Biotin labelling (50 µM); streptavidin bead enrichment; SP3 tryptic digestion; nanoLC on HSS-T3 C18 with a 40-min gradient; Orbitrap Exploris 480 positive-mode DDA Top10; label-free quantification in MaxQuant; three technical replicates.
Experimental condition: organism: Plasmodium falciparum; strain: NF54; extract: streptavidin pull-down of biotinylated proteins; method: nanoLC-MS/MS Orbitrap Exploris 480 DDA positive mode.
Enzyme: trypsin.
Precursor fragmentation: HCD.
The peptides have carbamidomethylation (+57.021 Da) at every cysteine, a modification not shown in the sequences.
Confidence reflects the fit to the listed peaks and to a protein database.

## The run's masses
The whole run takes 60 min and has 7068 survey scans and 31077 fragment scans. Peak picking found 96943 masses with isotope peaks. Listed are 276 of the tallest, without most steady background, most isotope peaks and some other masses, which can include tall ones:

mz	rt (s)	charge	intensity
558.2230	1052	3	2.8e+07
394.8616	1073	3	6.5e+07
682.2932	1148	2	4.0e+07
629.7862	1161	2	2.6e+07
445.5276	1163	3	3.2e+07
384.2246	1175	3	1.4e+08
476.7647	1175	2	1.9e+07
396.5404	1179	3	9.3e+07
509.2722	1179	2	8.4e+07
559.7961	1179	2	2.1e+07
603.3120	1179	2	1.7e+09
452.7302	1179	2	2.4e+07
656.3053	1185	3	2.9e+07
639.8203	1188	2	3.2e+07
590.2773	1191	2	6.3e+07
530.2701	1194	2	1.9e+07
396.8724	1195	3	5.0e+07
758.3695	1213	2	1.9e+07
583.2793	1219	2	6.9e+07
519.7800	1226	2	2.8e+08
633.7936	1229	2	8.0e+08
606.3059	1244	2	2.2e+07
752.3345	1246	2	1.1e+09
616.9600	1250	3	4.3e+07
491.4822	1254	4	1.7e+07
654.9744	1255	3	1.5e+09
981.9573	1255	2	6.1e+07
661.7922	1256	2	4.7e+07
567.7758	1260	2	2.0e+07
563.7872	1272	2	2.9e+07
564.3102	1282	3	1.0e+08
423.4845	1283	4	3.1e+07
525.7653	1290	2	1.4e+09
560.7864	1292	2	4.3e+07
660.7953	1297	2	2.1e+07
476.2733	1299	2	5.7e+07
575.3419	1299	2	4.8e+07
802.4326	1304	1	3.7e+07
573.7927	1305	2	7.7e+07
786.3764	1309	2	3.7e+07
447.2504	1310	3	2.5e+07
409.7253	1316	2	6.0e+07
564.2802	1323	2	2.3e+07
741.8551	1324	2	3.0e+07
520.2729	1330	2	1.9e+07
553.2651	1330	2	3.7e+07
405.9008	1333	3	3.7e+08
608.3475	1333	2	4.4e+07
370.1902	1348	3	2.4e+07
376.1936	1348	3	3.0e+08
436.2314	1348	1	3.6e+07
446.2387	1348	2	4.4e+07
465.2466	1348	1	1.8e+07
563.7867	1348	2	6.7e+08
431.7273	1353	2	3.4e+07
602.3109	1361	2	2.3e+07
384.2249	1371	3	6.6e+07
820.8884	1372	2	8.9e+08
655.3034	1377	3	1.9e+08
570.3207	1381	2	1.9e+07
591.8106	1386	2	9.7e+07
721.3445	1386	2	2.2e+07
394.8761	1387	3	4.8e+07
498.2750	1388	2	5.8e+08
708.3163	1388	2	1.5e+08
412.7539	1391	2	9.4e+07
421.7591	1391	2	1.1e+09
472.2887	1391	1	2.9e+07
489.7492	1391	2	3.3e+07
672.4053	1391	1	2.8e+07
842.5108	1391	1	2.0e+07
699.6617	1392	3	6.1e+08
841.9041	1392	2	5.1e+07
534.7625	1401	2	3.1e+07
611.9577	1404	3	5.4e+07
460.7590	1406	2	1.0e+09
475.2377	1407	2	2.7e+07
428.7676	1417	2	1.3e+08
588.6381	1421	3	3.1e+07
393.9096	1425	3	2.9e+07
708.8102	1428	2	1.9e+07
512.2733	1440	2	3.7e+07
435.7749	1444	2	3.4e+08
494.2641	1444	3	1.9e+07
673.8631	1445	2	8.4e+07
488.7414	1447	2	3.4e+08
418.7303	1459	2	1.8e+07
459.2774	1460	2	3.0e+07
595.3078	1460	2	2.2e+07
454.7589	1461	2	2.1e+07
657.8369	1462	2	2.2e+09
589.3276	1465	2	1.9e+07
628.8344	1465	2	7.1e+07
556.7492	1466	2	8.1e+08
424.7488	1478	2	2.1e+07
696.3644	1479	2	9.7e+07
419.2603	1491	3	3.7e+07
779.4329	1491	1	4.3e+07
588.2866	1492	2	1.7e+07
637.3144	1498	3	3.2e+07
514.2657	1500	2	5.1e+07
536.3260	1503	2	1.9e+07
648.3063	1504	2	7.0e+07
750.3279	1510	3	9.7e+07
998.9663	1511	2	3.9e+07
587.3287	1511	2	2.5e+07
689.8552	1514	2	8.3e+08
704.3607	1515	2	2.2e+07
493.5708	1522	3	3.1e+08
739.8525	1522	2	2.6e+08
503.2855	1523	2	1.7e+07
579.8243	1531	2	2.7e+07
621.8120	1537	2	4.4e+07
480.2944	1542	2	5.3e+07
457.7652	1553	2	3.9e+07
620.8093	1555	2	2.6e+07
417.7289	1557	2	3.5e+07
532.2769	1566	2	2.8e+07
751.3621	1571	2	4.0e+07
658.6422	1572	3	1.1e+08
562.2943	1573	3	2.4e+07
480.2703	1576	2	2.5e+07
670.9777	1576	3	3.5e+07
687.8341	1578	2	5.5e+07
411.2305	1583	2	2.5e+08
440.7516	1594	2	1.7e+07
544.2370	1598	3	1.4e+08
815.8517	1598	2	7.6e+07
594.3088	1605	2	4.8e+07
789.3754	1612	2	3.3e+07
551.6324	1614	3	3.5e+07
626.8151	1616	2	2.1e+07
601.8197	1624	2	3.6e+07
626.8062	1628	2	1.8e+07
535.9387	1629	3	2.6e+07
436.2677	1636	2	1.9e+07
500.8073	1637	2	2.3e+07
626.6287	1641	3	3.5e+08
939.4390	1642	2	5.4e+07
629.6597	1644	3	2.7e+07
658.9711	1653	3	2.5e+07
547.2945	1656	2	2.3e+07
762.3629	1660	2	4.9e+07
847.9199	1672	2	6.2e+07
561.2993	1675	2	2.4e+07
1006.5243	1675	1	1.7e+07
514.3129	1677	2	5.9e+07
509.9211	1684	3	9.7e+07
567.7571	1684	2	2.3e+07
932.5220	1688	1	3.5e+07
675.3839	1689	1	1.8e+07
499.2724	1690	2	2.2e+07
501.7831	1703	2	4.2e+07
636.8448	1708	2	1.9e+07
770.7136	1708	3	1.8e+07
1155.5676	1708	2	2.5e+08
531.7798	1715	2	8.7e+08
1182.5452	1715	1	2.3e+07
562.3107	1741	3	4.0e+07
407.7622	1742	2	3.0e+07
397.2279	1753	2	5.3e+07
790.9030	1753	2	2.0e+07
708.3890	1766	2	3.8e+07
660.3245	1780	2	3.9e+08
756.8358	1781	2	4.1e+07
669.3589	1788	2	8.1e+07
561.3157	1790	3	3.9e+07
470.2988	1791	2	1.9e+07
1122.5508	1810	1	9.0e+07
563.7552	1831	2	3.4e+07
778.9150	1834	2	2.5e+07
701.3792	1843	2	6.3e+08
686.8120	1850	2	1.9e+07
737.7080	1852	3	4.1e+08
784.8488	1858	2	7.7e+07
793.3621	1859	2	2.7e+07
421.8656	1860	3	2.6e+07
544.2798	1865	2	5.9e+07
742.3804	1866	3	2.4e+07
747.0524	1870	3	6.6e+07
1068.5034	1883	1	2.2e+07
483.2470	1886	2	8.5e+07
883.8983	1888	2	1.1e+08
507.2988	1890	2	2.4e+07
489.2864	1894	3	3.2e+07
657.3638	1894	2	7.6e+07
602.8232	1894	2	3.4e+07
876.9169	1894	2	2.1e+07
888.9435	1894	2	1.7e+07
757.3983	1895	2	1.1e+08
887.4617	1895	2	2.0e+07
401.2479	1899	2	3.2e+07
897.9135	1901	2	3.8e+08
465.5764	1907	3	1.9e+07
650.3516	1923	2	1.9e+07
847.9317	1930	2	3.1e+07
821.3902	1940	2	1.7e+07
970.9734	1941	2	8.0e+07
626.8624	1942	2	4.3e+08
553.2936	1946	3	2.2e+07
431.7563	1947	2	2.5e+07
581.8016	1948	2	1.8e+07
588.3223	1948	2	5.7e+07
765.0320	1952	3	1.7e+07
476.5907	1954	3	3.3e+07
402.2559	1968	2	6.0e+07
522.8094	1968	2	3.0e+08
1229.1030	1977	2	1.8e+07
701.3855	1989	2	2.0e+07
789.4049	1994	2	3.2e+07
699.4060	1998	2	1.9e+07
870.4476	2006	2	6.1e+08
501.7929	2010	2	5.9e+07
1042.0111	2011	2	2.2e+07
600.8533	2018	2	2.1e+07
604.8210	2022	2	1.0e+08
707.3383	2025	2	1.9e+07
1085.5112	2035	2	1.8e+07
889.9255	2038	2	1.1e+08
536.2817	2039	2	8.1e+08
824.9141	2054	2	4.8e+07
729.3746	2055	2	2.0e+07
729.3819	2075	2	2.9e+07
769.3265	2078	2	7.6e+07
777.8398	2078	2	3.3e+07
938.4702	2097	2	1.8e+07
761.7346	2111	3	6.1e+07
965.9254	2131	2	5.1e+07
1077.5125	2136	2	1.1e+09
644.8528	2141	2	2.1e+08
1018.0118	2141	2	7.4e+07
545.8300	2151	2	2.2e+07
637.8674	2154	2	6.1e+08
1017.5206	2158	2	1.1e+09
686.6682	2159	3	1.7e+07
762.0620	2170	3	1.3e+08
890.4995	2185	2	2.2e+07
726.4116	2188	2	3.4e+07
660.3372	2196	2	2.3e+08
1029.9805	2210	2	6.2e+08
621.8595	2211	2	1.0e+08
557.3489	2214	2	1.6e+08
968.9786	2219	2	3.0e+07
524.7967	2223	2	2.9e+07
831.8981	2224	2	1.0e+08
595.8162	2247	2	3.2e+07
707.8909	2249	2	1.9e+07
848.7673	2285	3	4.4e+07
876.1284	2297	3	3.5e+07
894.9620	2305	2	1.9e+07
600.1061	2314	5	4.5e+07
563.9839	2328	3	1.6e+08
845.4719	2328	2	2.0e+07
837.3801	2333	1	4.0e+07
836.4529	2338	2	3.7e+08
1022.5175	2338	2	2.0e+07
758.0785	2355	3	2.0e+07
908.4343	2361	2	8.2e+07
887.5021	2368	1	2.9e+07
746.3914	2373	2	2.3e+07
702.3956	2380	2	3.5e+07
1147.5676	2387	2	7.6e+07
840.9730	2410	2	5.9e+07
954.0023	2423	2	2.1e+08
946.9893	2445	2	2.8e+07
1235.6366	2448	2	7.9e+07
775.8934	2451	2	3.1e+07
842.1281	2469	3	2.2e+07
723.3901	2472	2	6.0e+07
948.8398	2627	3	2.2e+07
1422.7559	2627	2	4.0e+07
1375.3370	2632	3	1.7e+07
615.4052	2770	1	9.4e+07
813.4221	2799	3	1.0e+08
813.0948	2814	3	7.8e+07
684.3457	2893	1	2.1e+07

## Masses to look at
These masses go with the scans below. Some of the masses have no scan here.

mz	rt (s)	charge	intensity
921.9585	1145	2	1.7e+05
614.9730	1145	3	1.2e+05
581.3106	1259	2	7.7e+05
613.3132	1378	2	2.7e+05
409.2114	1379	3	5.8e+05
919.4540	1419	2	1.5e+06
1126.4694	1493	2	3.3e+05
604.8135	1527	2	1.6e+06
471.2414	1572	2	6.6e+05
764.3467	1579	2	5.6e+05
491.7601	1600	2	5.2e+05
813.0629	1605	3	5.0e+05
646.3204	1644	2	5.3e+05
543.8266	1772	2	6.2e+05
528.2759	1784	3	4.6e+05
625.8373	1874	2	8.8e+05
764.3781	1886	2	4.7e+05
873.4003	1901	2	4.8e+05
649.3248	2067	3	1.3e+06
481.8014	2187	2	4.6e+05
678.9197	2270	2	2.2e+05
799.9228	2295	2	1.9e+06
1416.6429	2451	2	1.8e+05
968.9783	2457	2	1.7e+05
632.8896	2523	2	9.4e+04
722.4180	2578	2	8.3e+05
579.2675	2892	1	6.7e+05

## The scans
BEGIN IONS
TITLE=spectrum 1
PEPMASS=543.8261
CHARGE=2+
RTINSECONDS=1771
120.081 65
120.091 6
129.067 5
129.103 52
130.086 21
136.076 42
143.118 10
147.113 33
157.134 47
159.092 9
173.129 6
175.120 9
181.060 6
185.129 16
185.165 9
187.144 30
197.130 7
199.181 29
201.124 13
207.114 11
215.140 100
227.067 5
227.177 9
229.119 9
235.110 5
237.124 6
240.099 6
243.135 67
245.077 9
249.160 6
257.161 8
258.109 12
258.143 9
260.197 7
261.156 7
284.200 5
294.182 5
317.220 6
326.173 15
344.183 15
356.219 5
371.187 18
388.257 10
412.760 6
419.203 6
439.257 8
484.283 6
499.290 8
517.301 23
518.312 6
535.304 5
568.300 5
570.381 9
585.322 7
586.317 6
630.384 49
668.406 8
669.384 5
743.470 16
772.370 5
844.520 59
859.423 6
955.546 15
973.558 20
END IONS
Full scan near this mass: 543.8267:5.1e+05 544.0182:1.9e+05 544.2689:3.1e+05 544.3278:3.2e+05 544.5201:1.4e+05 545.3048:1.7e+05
Assigned peaks:
* 147.113 = y1
* 260.197 = y2
* 388.257 = y3
* 517.301 = y4
* 630.384 = y5
* 743.470 = y6
* 844.520 = y7
* 973.558 = y8
* 243.135 = b2
* 344.183 = b3
* 129.103 = y1-H2O
* 130.086 = y1-NH3
* 499.290 = y4-H2O
* 955.546 = y8-H2O
* 326.173 = b3-H2O
* 439.257 = b4-H2O
* 215.140 = a2
* 199.181 = int(II-CO)
* 227.177 = int(II)
* 240.099 = int(EQ-H2O)
* 258.109 = int(EQ)
* 356.219 = int(IIE)
Candidates: {"IETIIEQIK": "confident"}

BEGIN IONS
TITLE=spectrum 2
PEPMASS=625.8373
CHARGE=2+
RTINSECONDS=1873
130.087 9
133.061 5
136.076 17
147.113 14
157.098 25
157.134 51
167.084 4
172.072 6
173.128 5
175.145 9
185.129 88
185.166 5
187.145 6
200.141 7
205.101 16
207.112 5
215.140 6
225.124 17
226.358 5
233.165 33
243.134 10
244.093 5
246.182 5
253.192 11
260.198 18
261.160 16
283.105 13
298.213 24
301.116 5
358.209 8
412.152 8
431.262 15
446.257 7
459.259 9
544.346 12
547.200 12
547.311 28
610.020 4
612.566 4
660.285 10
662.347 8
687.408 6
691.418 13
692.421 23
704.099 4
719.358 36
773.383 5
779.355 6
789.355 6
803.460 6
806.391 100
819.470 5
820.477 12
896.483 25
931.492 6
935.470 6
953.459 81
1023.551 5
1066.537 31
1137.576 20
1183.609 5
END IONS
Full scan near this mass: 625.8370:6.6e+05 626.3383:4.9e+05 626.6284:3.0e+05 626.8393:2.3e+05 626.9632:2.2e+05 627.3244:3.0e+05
Assigned peaks:
* 147.113 = y1
* 260.198 = y2
* 446.257 = y4
* 547.311 = y5
* 719.358 = y7
* 806.391 = y8
* 953.459 = y9
* 1066.537 = y10
* 1137.576 = y11
* 185.129 = b2
* 298.213 = b3
* 130.087 = y1-NH3
* 789.355 = y8-NH3
* 157.134 = a2
* 215.140 = int(EI-CO)
* 225.124 = int(EI-H2O)
* 233.165 = int(LF-CO)
* 243.134 = int(EI)
* 261.160 = int(LF)
Candidates: {"LALFSGDTGEIK": "confident"}

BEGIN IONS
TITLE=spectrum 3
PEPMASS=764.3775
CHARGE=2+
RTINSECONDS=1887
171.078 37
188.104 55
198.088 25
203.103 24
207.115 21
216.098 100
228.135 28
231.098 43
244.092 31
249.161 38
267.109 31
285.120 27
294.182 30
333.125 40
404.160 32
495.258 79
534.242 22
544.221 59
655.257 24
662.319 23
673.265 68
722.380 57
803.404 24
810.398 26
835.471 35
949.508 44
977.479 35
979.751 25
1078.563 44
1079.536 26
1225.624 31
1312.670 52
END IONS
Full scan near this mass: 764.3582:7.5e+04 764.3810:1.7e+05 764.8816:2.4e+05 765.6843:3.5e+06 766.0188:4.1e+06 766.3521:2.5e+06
Assigned peaks:
* 294.182 = y2
* 495.258 = y4
* 722.380 = y6
* 835.471 = y7
* 949.508 = y8
* 1078.563 = y9
* 1225.624 = y10
* 1312.670 = y11
* 216.098 = b2
* 198.088 = b2-H2O
* 285.120 = b3-H2O
* 188.104 = a2
* 228.135 = int(NI)
* 244.092 = int(EN)
Candidates: {"NTSFENINISNFK": "confident"}

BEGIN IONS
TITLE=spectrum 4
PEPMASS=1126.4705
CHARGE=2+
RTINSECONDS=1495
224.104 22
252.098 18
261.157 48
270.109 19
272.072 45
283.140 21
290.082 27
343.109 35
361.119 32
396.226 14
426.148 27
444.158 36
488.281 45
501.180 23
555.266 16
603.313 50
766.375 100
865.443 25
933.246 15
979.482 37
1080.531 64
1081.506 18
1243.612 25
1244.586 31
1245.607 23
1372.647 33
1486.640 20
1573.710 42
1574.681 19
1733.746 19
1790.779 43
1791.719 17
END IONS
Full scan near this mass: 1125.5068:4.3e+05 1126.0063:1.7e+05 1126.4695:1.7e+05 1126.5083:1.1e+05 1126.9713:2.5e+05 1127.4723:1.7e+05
Assigned peaks:
* 261.157 = y2
* 488.281 = y4
* 603.313 = y5
* 766.375 = y6
* 865.443 = y7
* 979.482 = y8
* 1080.531 = y9
* 1243.612 = y10
* 1372.647 = y11
* 1573.710 = y13
* 1733.746 = y14
* 1790.779 = y15
* 290.082 = b2
* 361.119 = b3
* 272.072 = b2-H2O
* 343.109 = b3-H2O
* 444.158 = b4-H2O
* 501.180 = b5-H2O
Candidates: {"ECATGCSNEYTNVYDNLNK": "confident"}

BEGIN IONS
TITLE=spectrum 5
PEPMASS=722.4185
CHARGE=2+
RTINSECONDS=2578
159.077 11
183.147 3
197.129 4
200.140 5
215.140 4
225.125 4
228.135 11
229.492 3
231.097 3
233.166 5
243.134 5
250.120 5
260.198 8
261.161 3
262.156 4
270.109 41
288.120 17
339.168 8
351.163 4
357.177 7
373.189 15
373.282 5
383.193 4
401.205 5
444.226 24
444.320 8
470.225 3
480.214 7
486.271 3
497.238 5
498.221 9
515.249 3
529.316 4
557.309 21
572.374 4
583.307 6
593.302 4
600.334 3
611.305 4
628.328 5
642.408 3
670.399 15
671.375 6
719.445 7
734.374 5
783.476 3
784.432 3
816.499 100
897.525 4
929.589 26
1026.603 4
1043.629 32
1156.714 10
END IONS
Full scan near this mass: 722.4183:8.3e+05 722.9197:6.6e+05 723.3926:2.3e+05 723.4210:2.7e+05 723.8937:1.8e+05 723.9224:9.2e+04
Assigned peaks:
* 260.198 = y2
* 373.282 = y3
* 444.320 = y4
* 572.374 = y5
* 719.445 = y6
* 816.499 = y7
* 929.589 = y8
* 1043.629 = y9
* 1156.714 = y10
* 159.077 = b2
* 288.120 = b3
* 401.205 = b4
* 515.249 = b5
* 628.328 = b6
* 1026.603 = y9-NH3
* 270.109 = b3-H2O
* 383.193 = b4-H2O
* 497.238 = b5-H2O
* 498.221 = b5-NH3
* 611.305 = b6-NH3
* 600.334 = a6
* 200.140 = int(LN-CO)
* 215.140 = int(EL-CO)
* 225.125 = int(EL-H2O)
* 228.135 = int(LN)
* 231.097 = int(TE)
* 243.134 = int(EL)
* 339.168 = int(ELN-H2O)
* 357.177 = int(ELN)
* 373.189 = int(PFQ)
* 444.226 = int(PFQA)
* 486.271 = int(LPFQ)
* 557.309 = int(PFQAL)
* 670.399 = int(PFQALL)
Candidates: {"GTELNLPFQALLK": "confident"}

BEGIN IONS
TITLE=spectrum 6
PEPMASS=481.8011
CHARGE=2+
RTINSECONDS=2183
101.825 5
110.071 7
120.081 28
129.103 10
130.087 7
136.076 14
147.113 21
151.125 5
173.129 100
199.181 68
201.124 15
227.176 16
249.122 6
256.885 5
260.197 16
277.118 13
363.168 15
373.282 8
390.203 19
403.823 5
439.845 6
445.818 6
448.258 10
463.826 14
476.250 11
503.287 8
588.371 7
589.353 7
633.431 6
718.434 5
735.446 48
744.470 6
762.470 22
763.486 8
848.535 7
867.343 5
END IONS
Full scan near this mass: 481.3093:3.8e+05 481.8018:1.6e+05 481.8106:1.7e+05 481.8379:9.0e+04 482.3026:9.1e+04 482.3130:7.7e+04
Assigned peaks:
* 147.113 = y1
* 260.197 = y2
* 373.282 = y3
* 633.431 = y5
* 762.470 = y6
* 201.124 = b2
* 129.103 = y1-H2O
* 130.087 = y1-NH3
* 744.470 = y6-H2O
* 173.129 = a2
* 199.181 = int(II-CO)
* 227.176 = int(II)
* 249.122 = int(EF-CO)
* 277.118 = int(EF)
* 390.203 = int(IEF)
* 503.287 = int(IEFI)
* 120.081 = F immonium
Candidates: {"SIEFIIIK": "confident"}

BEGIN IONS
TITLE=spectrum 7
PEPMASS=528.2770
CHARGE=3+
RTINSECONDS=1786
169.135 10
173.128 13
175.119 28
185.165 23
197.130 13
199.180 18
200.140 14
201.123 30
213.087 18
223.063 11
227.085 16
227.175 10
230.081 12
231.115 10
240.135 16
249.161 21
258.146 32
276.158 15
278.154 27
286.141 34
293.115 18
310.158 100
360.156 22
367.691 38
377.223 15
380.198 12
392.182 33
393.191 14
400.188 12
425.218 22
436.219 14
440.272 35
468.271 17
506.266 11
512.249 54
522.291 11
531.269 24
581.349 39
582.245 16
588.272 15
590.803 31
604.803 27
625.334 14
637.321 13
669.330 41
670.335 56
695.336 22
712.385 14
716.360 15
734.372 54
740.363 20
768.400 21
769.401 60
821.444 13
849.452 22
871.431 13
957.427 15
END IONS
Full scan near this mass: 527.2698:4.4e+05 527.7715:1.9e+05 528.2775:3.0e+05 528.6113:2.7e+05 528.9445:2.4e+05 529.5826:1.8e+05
Assigned peaks:
* 276.158 = y2
* 522.291 = y4
* 637.321 = y5
* 734.372 = y6
* 367.691 = y6++
* 871.431 = y7
* 436.219 = y7++
* 468.271 = b2
* 581.349 = b3
* 712.385 = b4
* 849.452 = b5
* 531.269 = b7++
* 604.803 = b8++
* 258.146 = y2-H2O
* 310.158 = y5-H2O++
* 716.360 = y6-H2O
* 440.272 = a2
* 360.156 = int(PDF)
Candidates: {"K(bio)IIMHPDFVEK": "fairly confident"}

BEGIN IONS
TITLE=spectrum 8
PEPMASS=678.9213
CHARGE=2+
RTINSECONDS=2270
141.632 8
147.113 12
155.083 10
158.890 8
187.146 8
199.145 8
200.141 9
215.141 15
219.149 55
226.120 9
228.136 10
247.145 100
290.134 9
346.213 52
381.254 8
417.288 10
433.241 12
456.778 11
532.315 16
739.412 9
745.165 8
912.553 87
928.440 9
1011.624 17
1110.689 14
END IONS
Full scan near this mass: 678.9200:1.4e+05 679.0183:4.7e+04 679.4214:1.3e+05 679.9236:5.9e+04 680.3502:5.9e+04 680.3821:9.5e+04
Assigned peaks:
* 147.113 = y1
* 433.241 = y4
* 532.315 = y5
* 912.553 = y9
* 456.778 = y9++
* 1011.624 = y10
* 1110.689 = y11
* 247.145 = b2
* 346.213 = b3
* 219.149 = a2
* 155.083 = int(PG)
* 199.145 = int(VV)
* 200.141 = int(VQ-CO)
* 228.136 = int(VQ)
Candidates: {"FVVVPGIIVQASK": "confident"}

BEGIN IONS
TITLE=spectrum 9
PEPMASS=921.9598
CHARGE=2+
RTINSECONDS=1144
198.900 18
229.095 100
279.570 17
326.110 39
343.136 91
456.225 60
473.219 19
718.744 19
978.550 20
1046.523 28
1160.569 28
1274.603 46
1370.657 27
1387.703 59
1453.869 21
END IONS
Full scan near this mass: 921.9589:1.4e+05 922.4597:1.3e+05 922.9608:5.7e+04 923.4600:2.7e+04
Assigned peaks:
* 1046.523 = y9
* 1160.569 = y10
* 1274.603 = y11
* 1387.703 = y12
* 229.095 = b2
* 343.136 = b3
* 456.225 = b4
* 1370.657 = y12-NH3
* 326.110 = b3-NH3
Candidates: {"NNNIINNNTNNTNQIK": "fairly confident"}

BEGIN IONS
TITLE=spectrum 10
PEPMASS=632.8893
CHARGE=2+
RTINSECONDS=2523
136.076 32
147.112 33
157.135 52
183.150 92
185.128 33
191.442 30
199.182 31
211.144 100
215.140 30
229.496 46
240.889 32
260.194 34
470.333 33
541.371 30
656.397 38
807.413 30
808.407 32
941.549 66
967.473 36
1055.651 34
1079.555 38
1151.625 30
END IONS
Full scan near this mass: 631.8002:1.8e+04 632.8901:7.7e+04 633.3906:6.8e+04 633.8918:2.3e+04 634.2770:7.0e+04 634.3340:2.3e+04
Assigned peaks:
* 147.112 = y1
* 260.194 = y2
* 470.333 = y4
* 541.371 = y5
* 656.397 = y6
* 941.549 = y8
* 211.144 = b2
* 183.150 = a2
Candidates: {"PLLWVDAPLIK": "confident"}

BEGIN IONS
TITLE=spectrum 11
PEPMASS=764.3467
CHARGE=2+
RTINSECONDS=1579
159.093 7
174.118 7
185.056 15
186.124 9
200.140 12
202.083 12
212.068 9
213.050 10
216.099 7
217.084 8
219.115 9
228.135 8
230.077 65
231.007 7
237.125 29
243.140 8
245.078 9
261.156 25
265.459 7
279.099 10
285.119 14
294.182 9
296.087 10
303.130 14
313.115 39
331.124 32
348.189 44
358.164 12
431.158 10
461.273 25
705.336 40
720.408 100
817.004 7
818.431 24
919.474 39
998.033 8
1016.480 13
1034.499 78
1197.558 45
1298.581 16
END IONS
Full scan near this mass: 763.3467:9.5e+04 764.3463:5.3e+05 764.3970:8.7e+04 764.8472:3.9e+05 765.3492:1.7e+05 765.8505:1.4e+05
Assigned peaks:
* 261.156 = y2
* 348.189 = y3
* 461.273 = y4
* 705.336 = y6
* 818.431 = y7
* 919.474 = y8
* 1034.499 = y9
* 1197.558 = y10
* 230.077 = b2
* 331.124 = b3
* 1016.480 = y9-H2O
* 212.068 = b2-H2O
* 213.050 = b2-NH3
* 313.115 = b3-H2O
* 202.083 = a2
* 303.130 = a3
* 216.099 = int(NT)
* 245.078 = int(DE)
* 279.099 = int(YD)
Candidates: {"DNTYDTLDELSNK": "confident"}

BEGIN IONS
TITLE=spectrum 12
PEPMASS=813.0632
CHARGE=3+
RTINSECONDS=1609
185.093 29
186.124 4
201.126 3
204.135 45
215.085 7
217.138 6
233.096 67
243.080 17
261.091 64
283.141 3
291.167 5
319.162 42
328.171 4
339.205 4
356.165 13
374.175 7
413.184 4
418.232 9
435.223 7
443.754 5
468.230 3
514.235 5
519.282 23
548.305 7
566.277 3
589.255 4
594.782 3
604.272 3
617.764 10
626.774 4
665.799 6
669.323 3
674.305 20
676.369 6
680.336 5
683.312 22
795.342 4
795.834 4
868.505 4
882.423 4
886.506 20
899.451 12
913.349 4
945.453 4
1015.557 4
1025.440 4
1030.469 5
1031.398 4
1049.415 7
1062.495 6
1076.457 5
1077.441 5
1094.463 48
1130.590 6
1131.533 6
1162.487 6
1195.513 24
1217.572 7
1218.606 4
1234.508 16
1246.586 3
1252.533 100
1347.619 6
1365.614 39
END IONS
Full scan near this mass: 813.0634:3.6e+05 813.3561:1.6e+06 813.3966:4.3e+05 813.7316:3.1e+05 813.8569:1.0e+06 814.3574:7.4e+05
Assigned peaks:
* 435.223 = y4
* 548.305 = y5
* 676.369 = y6
* 886.506 = y8
* 443.754 = y8++
* 1015.557 = y9
* 1130.590 = y10
* 899.451 = b8
* 1062.495 = b9
* 945.453 = b17++
* 868.505 = y8-H2O
* 882.423 = b8-NH3
* 1131.533 = b10-H2O
* 566.277 = b10-H2O++
Candidates: {"LNLHNSGYYSASDEPIQLSSNK": "fairly confident"}

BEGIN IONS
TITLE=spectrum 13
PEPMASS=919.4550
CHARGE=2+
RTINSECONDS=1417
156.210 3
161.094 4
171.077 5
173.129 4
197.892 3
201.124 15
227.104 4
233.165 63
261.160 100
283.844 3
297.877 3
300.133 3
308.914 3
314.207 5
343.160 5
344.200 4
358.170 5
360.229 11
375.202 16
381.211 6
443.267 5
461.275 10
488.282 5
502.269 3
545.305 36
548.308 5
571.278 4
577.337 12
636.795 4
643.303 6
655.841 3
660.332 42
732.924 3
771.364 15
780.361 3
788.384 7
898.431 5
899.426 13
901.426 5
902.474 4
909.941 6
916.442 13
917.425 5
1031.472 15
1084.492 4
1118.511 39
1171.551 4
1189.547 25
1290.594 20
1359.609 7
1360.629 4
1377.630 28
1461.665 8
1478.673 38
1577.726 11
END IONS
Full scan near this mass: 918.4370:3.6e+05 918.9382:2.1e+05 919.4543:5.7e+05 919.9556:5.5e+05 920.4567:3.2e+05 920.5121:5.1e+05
Assigned peaks:
* 375.202 = y3
* 488.282 = y4
* 545.305 = y5
* 660.332 = y6
* 788.384 = y7
* 916.442 = y8
* 1031.472 = y9
* 1118.511 = y10
* 1189.547 = y11
* 1290.594 = y12
* 1377.630 = y13
* 1478.673 = y14
* 261.160 = b2
* 360.229 = b3
* 461.275 = b4
* 548.308 = b5
* 1577.726 = b15
* 358.170 = y3-NH3
* 643.303 = y6-NH3
* 771.364 = y7-NH3
* 899.426 = y8-NH3
* 1171.551 = y11-H2O
* 636.795 = y12-H2O++
* 1359.609 = y13-H2O
* 1461.665 = y14-NH3
* 780.361 = y15-H2O++
* 443.267 = b4-H2O
* 233.165 = a2
* 173.129 = int(VT-CO)
* 201.124 = int(VT)
* 314.207 = int(LVT)
Candidates: {"FLVTSTASDQQN(deam)GINNK": "confident"}

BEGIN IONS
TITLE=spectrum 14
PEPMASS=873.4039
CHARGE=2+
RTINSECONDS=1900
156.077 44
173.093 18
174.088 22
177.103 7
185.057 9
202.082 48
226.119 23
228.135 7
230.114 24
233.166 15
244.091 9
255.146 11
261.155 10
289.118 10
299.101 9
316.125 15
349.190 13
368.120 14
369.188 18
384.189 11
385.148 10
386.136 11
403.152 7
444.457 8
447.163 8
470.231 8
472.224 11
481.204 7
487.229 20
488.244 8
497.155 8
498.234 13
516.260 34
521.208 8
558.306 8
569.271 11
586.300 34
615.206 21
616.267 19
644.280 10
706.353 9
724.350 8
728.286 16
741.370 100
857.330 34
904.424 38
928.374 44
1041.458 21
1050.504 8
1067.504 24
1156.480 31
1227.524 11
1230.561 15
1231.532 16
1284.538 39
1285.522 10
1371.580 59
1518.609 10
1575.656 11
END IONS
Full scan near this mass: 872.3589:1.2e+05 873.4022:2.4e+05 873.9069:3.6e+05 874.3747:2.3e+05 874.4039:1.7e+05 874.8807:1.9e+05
Assigned peaks:
* 156.077 = y1
* 255.146 = y2
* 369.188 = y3
* 516.260 = y4
* 741.370 = y6
* 904.424 = y7
* 1067.504 = y8
* 202.082 = b2
* 316.125 = b4
* 403.152 = b5
* 1230.561 = b11
* 724.350 = y6-NH3
* 185.057 = b2-NH3
* 299.101 = b4-NH3
* 385.148 = b5-H2O
* 386.136 = b5-NH3
* 498.234 = b6-H2O
* 174.088 = a2
* 487.229 = int(PQFN)
* 586.300 = int(PQFNV)
Candidates: {"NSGGSLYYYPQFNVH": "confident"}

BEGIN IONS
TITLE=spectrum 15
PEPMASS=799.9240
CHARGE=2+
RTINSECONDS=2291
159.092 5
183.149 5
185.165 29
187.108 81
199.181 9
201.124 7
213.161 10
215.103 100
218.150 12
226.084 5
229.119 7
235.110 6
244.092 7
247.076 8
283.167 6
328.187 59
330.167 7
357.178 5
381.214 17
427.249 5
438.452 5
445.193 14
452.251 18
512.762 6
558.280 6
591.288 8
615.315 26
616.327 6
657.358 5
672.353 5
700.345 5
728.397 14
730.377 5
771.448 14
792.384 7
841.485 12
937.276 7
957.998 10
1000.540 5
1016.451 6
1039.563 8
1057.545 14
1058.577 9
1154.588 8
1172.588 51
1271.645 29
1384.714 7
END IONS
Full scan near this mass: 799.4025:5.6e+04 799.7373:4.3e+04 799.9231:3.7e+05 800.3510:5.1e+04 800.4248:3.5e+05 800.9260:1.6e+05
Assigned peaks:
* 218.150 = y2
* 381.214 = y3
* 452.251 = y4
* 615.315 = y5
* 728.397 = y6
* 841.485 = y7
* 1172.588 = y10
* 1271.645 = y11
* 215.103 = b2
* 328.187 = b3
* 201.124 = y2-NH3
* 187.108 = a2
* 185.165 = int(VL-CO)
* 213.161 = int(VL)
* 235.110 = int(YA)
* 330.167 = int(SEL)
* 445.193 = int(DSEL)
Candidates: {"DVLVDSELLYAYAK": "confident"}

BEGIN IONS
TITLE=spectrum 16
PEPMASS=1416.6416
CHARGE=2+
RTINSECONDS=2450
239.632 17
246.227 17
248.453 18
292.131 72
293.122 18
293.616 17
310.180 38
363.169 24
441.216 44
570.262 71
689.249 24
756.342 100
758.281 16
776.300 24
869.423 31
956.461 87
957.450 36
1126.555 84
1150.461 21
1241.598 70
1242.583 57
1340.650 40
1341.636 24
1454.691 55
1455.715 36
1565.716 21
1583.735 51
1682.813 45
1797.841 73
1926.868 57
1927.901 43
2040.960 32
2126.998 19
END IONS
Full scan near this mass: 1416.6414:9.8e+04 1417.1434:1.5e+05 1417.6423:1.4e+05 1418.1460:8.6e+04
Assigned peaks:
* 310.180 = y2
* 441.216 = y3
* 570.262 = y4
* 756.342 = y5
* 869.423 = y6
* 956.461 = y7
* 1126.555 = y9
* 1241.598 = y10
* 1340.650 = y11
* 1454.691 = y12
* 1583.735 = y13
* 1682.813 = y14
* 1797.841 = y15
* 1926.868 = y16
* 2126.998 = y18
* 292.131 = b2
* 363.169 = b3
* 1150.461 = b10
* 1565.716 = y13-H2O
* 689.249 = b6-NH3
* 776.300 = b7-NH3
Candidates: {"YQANDNSLEDVENVDGLSLWEMYK": "confident"}

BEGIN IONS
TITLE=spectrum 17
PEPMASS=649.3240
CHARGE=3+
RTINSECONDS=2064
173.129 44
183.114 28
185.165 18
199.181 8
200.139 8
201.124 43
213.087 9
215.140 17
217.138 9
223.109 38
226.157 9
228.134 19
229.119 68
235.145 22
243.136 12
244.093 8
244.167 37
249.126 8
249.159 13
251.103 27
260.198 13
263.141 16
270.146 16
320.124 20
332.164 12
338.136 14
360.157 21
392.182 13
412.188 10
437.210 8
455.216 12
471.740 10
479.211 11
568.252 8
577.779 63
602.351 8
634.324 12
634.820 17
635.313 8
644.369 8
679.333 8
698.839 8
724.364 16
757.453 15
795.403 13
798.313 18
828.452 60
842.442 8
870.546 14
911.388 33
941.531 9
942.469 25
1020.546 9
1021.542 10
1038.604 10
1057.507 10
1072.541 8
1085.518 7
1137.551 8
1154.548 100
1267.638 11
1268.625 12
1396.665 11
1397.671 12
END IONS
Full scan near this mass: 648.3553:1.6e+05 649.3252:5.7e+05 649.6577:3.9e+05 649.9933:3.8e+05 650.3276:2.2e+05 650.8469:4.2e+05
Assigned peaks:
* 244.167 = y2
* 724.364 = y6
* 795.403 = y7
* 942.469 = y8
* 471.740 = y8++
* 1057.507 = y9
* 1154.548 = y10
* 577.779 = y10++
* 1267.638 = y11
* 634.324 = y11++
* 1396.665 = y12
* 698.839 = y12++
* 201.124 = b2
* 679.333 = b6
* 226.157 = y2-H2O
* 183.114 = b2-H2O
* 270.146 = b3-H2O
* 173.129 = a2
* 320.124 = int(SSY-H2O)
* 338.136 = int(SSY)
* 360.157 = int(PDF)
* 392.182 = int(YVE)
* 455.216 = int(ELPD)
* 479.211 = int(SYVE)
* 568.252 = int(PDFAH)
* 634.820 = y11++ iso1
* 1397.671 = y12 iso1
Candidates: {"ISSYVELPDFAHDDLPK": "confident"}

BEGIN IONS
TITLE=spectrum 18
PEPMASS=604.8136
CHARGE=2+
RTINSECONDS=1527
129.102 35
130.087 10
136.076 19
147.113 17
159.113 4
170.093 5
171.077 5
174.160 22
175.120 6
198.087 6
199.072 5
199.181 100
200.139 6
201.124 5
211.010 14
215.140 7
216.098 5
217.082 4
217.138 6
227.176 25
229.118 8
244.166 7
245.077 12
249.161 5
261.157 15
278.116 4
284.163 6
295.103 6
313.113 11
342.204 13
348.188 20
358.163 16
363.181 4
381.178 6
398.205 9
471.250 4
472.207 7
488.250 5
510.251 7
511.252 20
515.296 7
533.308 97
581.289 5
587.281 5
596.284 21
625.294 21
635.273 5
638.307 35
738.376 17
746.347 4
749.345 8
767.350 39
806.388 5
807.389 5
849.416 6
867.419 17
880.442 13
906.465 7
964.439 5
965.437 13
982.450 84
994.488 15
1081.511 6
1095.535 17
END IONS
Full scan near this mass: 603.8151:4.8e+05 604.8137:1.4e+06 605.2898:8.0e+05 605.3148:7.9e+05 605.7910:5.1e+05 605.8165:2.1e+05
Assigned peaks:
* 147.113 = y1
* 261.157 = y2
* 348.188 = y3
* 511.252 = y4
* 625.294 = y5
* 738.376 = y6
* 867.419 = y7
* 982.450 = y8
* 1095.535 = y9
* 227.176 = b2
* 342.204 = b3
* 471.250 = b4
* 129.102 = y1-H2O
* 130.087 = y1-NH3
* 849.416 = y7-H2O
* 964.439 = y8-H2O
* 199.181 = a2
* 201.124 = int(LD-CO)
* 217.082 = int(DE-CO)
* 229.118 = int(LD)
* 245.077 = int(DE)
* 278.116 = int(NY)
* 358.163 = int(LDE)
* 472.207 = int(DELN)
* 136.076 = Y immonium
Candidates: {"LLDELNYSNK": "confident"}
Probable second peptide in the scan: QSNIEGAFMGR/2 at m/z 605.29, with y1 175.120, b2 216.098, y3 363.181, y4 510.251, y5 581.289, y6 638.307, y7 767.350, y8 880.442, y10 1081.511

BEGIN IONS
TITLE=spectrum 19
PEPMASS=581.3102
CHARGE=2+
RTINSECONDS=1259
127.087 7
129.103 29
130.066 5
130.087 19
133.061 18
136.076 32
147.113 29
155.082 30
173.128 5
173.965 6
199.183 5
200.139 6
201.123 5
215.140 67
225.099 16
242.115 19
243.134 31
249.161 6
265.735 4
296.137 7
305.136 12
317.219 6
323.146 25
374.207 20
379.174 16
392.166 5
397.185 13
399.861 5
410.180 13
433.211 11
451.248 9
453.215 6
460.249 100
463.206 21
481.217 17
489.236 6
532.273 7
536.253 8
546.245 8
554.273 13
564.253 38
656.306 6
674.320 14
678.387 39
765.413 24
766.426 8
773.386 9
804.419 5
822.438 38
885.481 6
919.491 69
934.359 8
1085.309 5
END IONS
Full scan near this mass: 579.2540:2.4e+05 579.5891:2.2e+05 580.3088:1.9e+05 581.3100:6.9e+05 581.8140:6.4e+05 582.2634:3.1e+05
Assigned peaks:
* 147.113 = y1
* 317.219 = y3
* 678.387 = y6
* 765.413 = y7
* 822.438 = y8
* 919.491 = y9
* 460.249 = y9++
* 243.134 = b2
* 129.103 = y1-H2O
* 130.087 = y1-NH3
* 374.207 = y7-H2O++
* 804.419 = y8-H2O
* 451.248 = y9-H2O++
* 215.140 = a2
* 127.087 = int(PG-CO)
* 155.082 = int(PG)
* 242.115 = int(PGS)
* 433.211 = int(PTYA)
* 136.076 = Y immonium
Candidates: {"LEPGSPTYAVK": "fairly confident"}

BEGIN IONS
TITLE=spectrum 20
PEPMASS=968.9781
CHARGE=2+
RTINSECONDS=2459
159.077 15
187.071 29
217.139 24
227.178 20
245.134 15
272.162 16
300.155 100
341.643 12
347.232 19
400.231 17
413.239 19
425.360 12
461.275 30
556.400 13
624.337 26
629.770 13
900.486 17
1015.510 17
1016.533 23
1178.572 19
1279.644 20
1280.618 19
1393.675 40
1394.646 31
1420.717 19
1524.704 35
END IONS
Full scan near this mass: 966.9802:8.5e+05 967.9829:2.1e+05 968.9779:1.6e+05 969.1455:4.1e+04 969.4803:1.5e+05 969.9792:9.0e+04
Assigned peaks:
* 347.232 = y3
* 461.275 = y4
* 624.337 = y5
* 900.486 = y7
* 1015.510 = y8
* 1178.572 = y9
* 1393.675 = y11
* 1524.704 = y12
* 187.071 = b2
* 300.155 = b3
* 413.239 = b4
* 159.077 = a2
* 272.162 = a3
* 217.139 = int(LM-CO)
* 227.178 = int(IL)
* 245.134 = int(LM)
Candidates: {"GEILMNTYDYLYNSLK": "confident"}

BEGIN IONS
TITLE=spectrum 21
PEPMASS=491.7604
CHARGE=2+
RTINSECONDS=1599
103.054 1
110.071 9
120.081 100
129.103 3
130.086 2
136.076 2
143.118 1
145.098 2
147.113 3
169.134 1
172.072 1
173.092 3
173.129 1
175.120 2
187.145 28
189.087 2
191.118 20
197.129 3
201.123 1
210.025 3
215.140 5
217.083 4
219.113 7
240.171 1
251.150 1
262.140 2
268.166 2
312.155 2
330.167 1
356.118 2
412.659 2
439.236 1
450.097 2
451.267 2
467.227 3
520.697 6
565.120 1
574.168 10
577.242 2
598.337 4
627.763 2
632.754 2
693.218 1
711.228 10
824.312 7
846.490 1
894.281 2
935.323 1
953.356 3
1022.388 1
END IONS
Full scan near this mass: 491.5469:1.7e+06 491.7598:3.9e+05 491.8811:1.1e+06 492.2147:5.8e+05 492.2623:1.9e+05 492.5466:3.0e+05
Assigned peaks:
* 175.120 = y1
* 451.267 = y3
* 598.337 = y4
* 172.072 = b2
* 120.081 = F immonium
* 136.076 = Y immonium
Candidates: {"GNNVFYIR": "fairly confident"}

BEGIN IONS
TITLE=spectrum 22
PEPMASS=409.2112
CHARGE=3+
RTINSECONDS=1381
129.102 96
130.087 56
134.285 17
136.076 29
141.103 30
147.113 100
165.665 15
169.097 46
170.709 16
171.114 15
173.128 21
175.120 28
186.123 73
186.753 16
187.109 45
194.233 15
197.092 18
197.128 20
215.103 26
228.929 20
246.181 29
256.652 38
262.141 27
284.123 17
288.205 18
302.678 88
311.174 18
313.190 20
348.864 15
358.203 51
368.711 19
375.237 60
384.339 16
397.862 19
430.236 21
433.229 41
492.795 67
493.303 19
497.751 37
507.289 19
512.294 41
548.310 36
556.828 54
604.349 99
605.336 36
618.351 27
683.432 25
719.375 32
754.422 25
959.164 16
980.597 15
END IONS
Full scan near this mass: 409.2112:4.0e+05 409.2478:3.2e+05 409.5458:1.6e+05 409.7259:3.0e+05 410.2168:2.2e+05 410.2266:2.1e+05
Assigned peaks:
* 175.120 = y1
* 288.205 = y2
* 375.237 = y3
* 512.294 = y4
* 256.652 = y4++
* 754.422 = y6
* 368.711 = y6-H2O++
* 433.229 = y7-H2O++
* 497.751 = y8-H2O++
* 197.092 = b2-NH3
* 186.123 = a2
Candidates: {"NVEEELHSLR": "confident"}

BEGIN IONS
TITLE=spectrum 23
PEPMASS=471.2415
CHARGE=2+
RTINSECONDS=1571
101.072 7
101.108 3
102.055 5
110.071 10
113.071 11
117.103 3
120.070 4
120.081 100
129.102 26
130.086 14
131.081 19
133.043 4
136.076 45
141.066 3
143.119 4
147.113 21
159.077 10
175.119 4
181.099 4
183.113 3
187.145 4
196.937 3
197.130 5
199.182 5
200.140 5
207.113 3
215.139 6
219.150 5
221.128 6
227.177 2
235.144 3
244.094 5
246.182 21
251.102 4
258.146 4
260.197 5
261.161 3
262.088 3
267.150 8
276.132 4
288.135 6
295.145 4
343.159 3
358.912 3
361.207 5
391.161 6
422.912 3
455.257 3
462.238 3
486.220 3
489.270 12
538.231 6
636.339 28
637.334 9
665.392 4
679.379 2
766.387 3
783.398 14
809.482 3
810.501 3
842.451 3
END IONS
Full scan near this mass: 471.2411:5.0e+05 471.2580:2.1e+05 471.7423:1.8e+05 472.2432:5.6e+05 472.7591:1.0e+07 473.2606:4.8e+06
Assigned peaks:
* 147.113 = y1
* 246.182 = y2
* 361.207 = y3
* 489.270 = y4
* 636.339 = y5
* 783.398 = y6
* 159.077 = b2
* 129.102 = y1-H2O
* 130.086 = y1-NH3
* 766.387 = y6-NH3
* 141.066 = b2-H2O
* 288.135 = b3-H2O
* 131.081 = a2
* 462.238 = precursor-H2O++
* 244.094 = int(QD)
* 267.150 = int(FF-CO)
* 295.145 = int(FF)
* 391.161 = int(FQD)
* 538.231 = int(FFQD)
* 101.072 = Q immonium
* 101.108 = K immonium
* 120.081 = F immonium
Candidates: {"GTFFQDVK": "confident"}

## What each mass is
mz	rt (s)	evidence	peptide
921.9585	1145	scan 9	NNNIINNNTNNTNQIK
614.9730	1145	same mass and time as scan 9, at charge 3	NNNIINNNTNNTNQIK
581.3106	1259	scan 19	LEPGSPTYAVK
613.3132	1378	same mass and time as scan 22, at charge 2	NVEEELHSLR
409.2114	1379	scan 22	NVEEELHSLR
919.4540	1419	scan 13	FLVTSTASDQQN(deam)GINNK
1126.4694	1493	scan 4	ECATGCSNEYTNVYDNLNK
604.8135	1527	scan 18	LLDELNYSNK
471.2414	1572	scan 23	GTFFQDVK
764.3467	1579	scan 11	DNTYDTLDELSNK
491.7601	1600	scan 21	GNNVFYIR
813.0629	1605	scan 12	LNLHNSGYYSASDEPIQLSSNK
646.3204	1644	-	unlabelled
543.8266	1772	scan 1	IETIIEQIK
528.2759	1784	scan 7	K(bio)IIMHPDFVEK
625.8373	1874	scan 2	LALFSGDTGEIK
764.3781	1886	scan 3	NTSFENINISNFK
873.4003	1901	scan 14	NSGGSLYYYPQFNVH
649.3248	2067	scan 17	ISSYVELPDFAHDDLPK
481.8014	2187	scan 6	SIEFIIIK
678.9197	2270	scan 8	FVVVPGIIVQASK
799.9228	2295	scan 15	DVLVDSELLYAYAK
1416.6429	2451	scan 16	YQANDNSLEDVENVDGLSLWEMYK
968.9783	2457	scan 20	GEILMNTYDYLYNSLK
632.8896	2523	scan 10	PLLWVDAPLIK
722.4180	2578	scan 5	GTELNLPFQALLK
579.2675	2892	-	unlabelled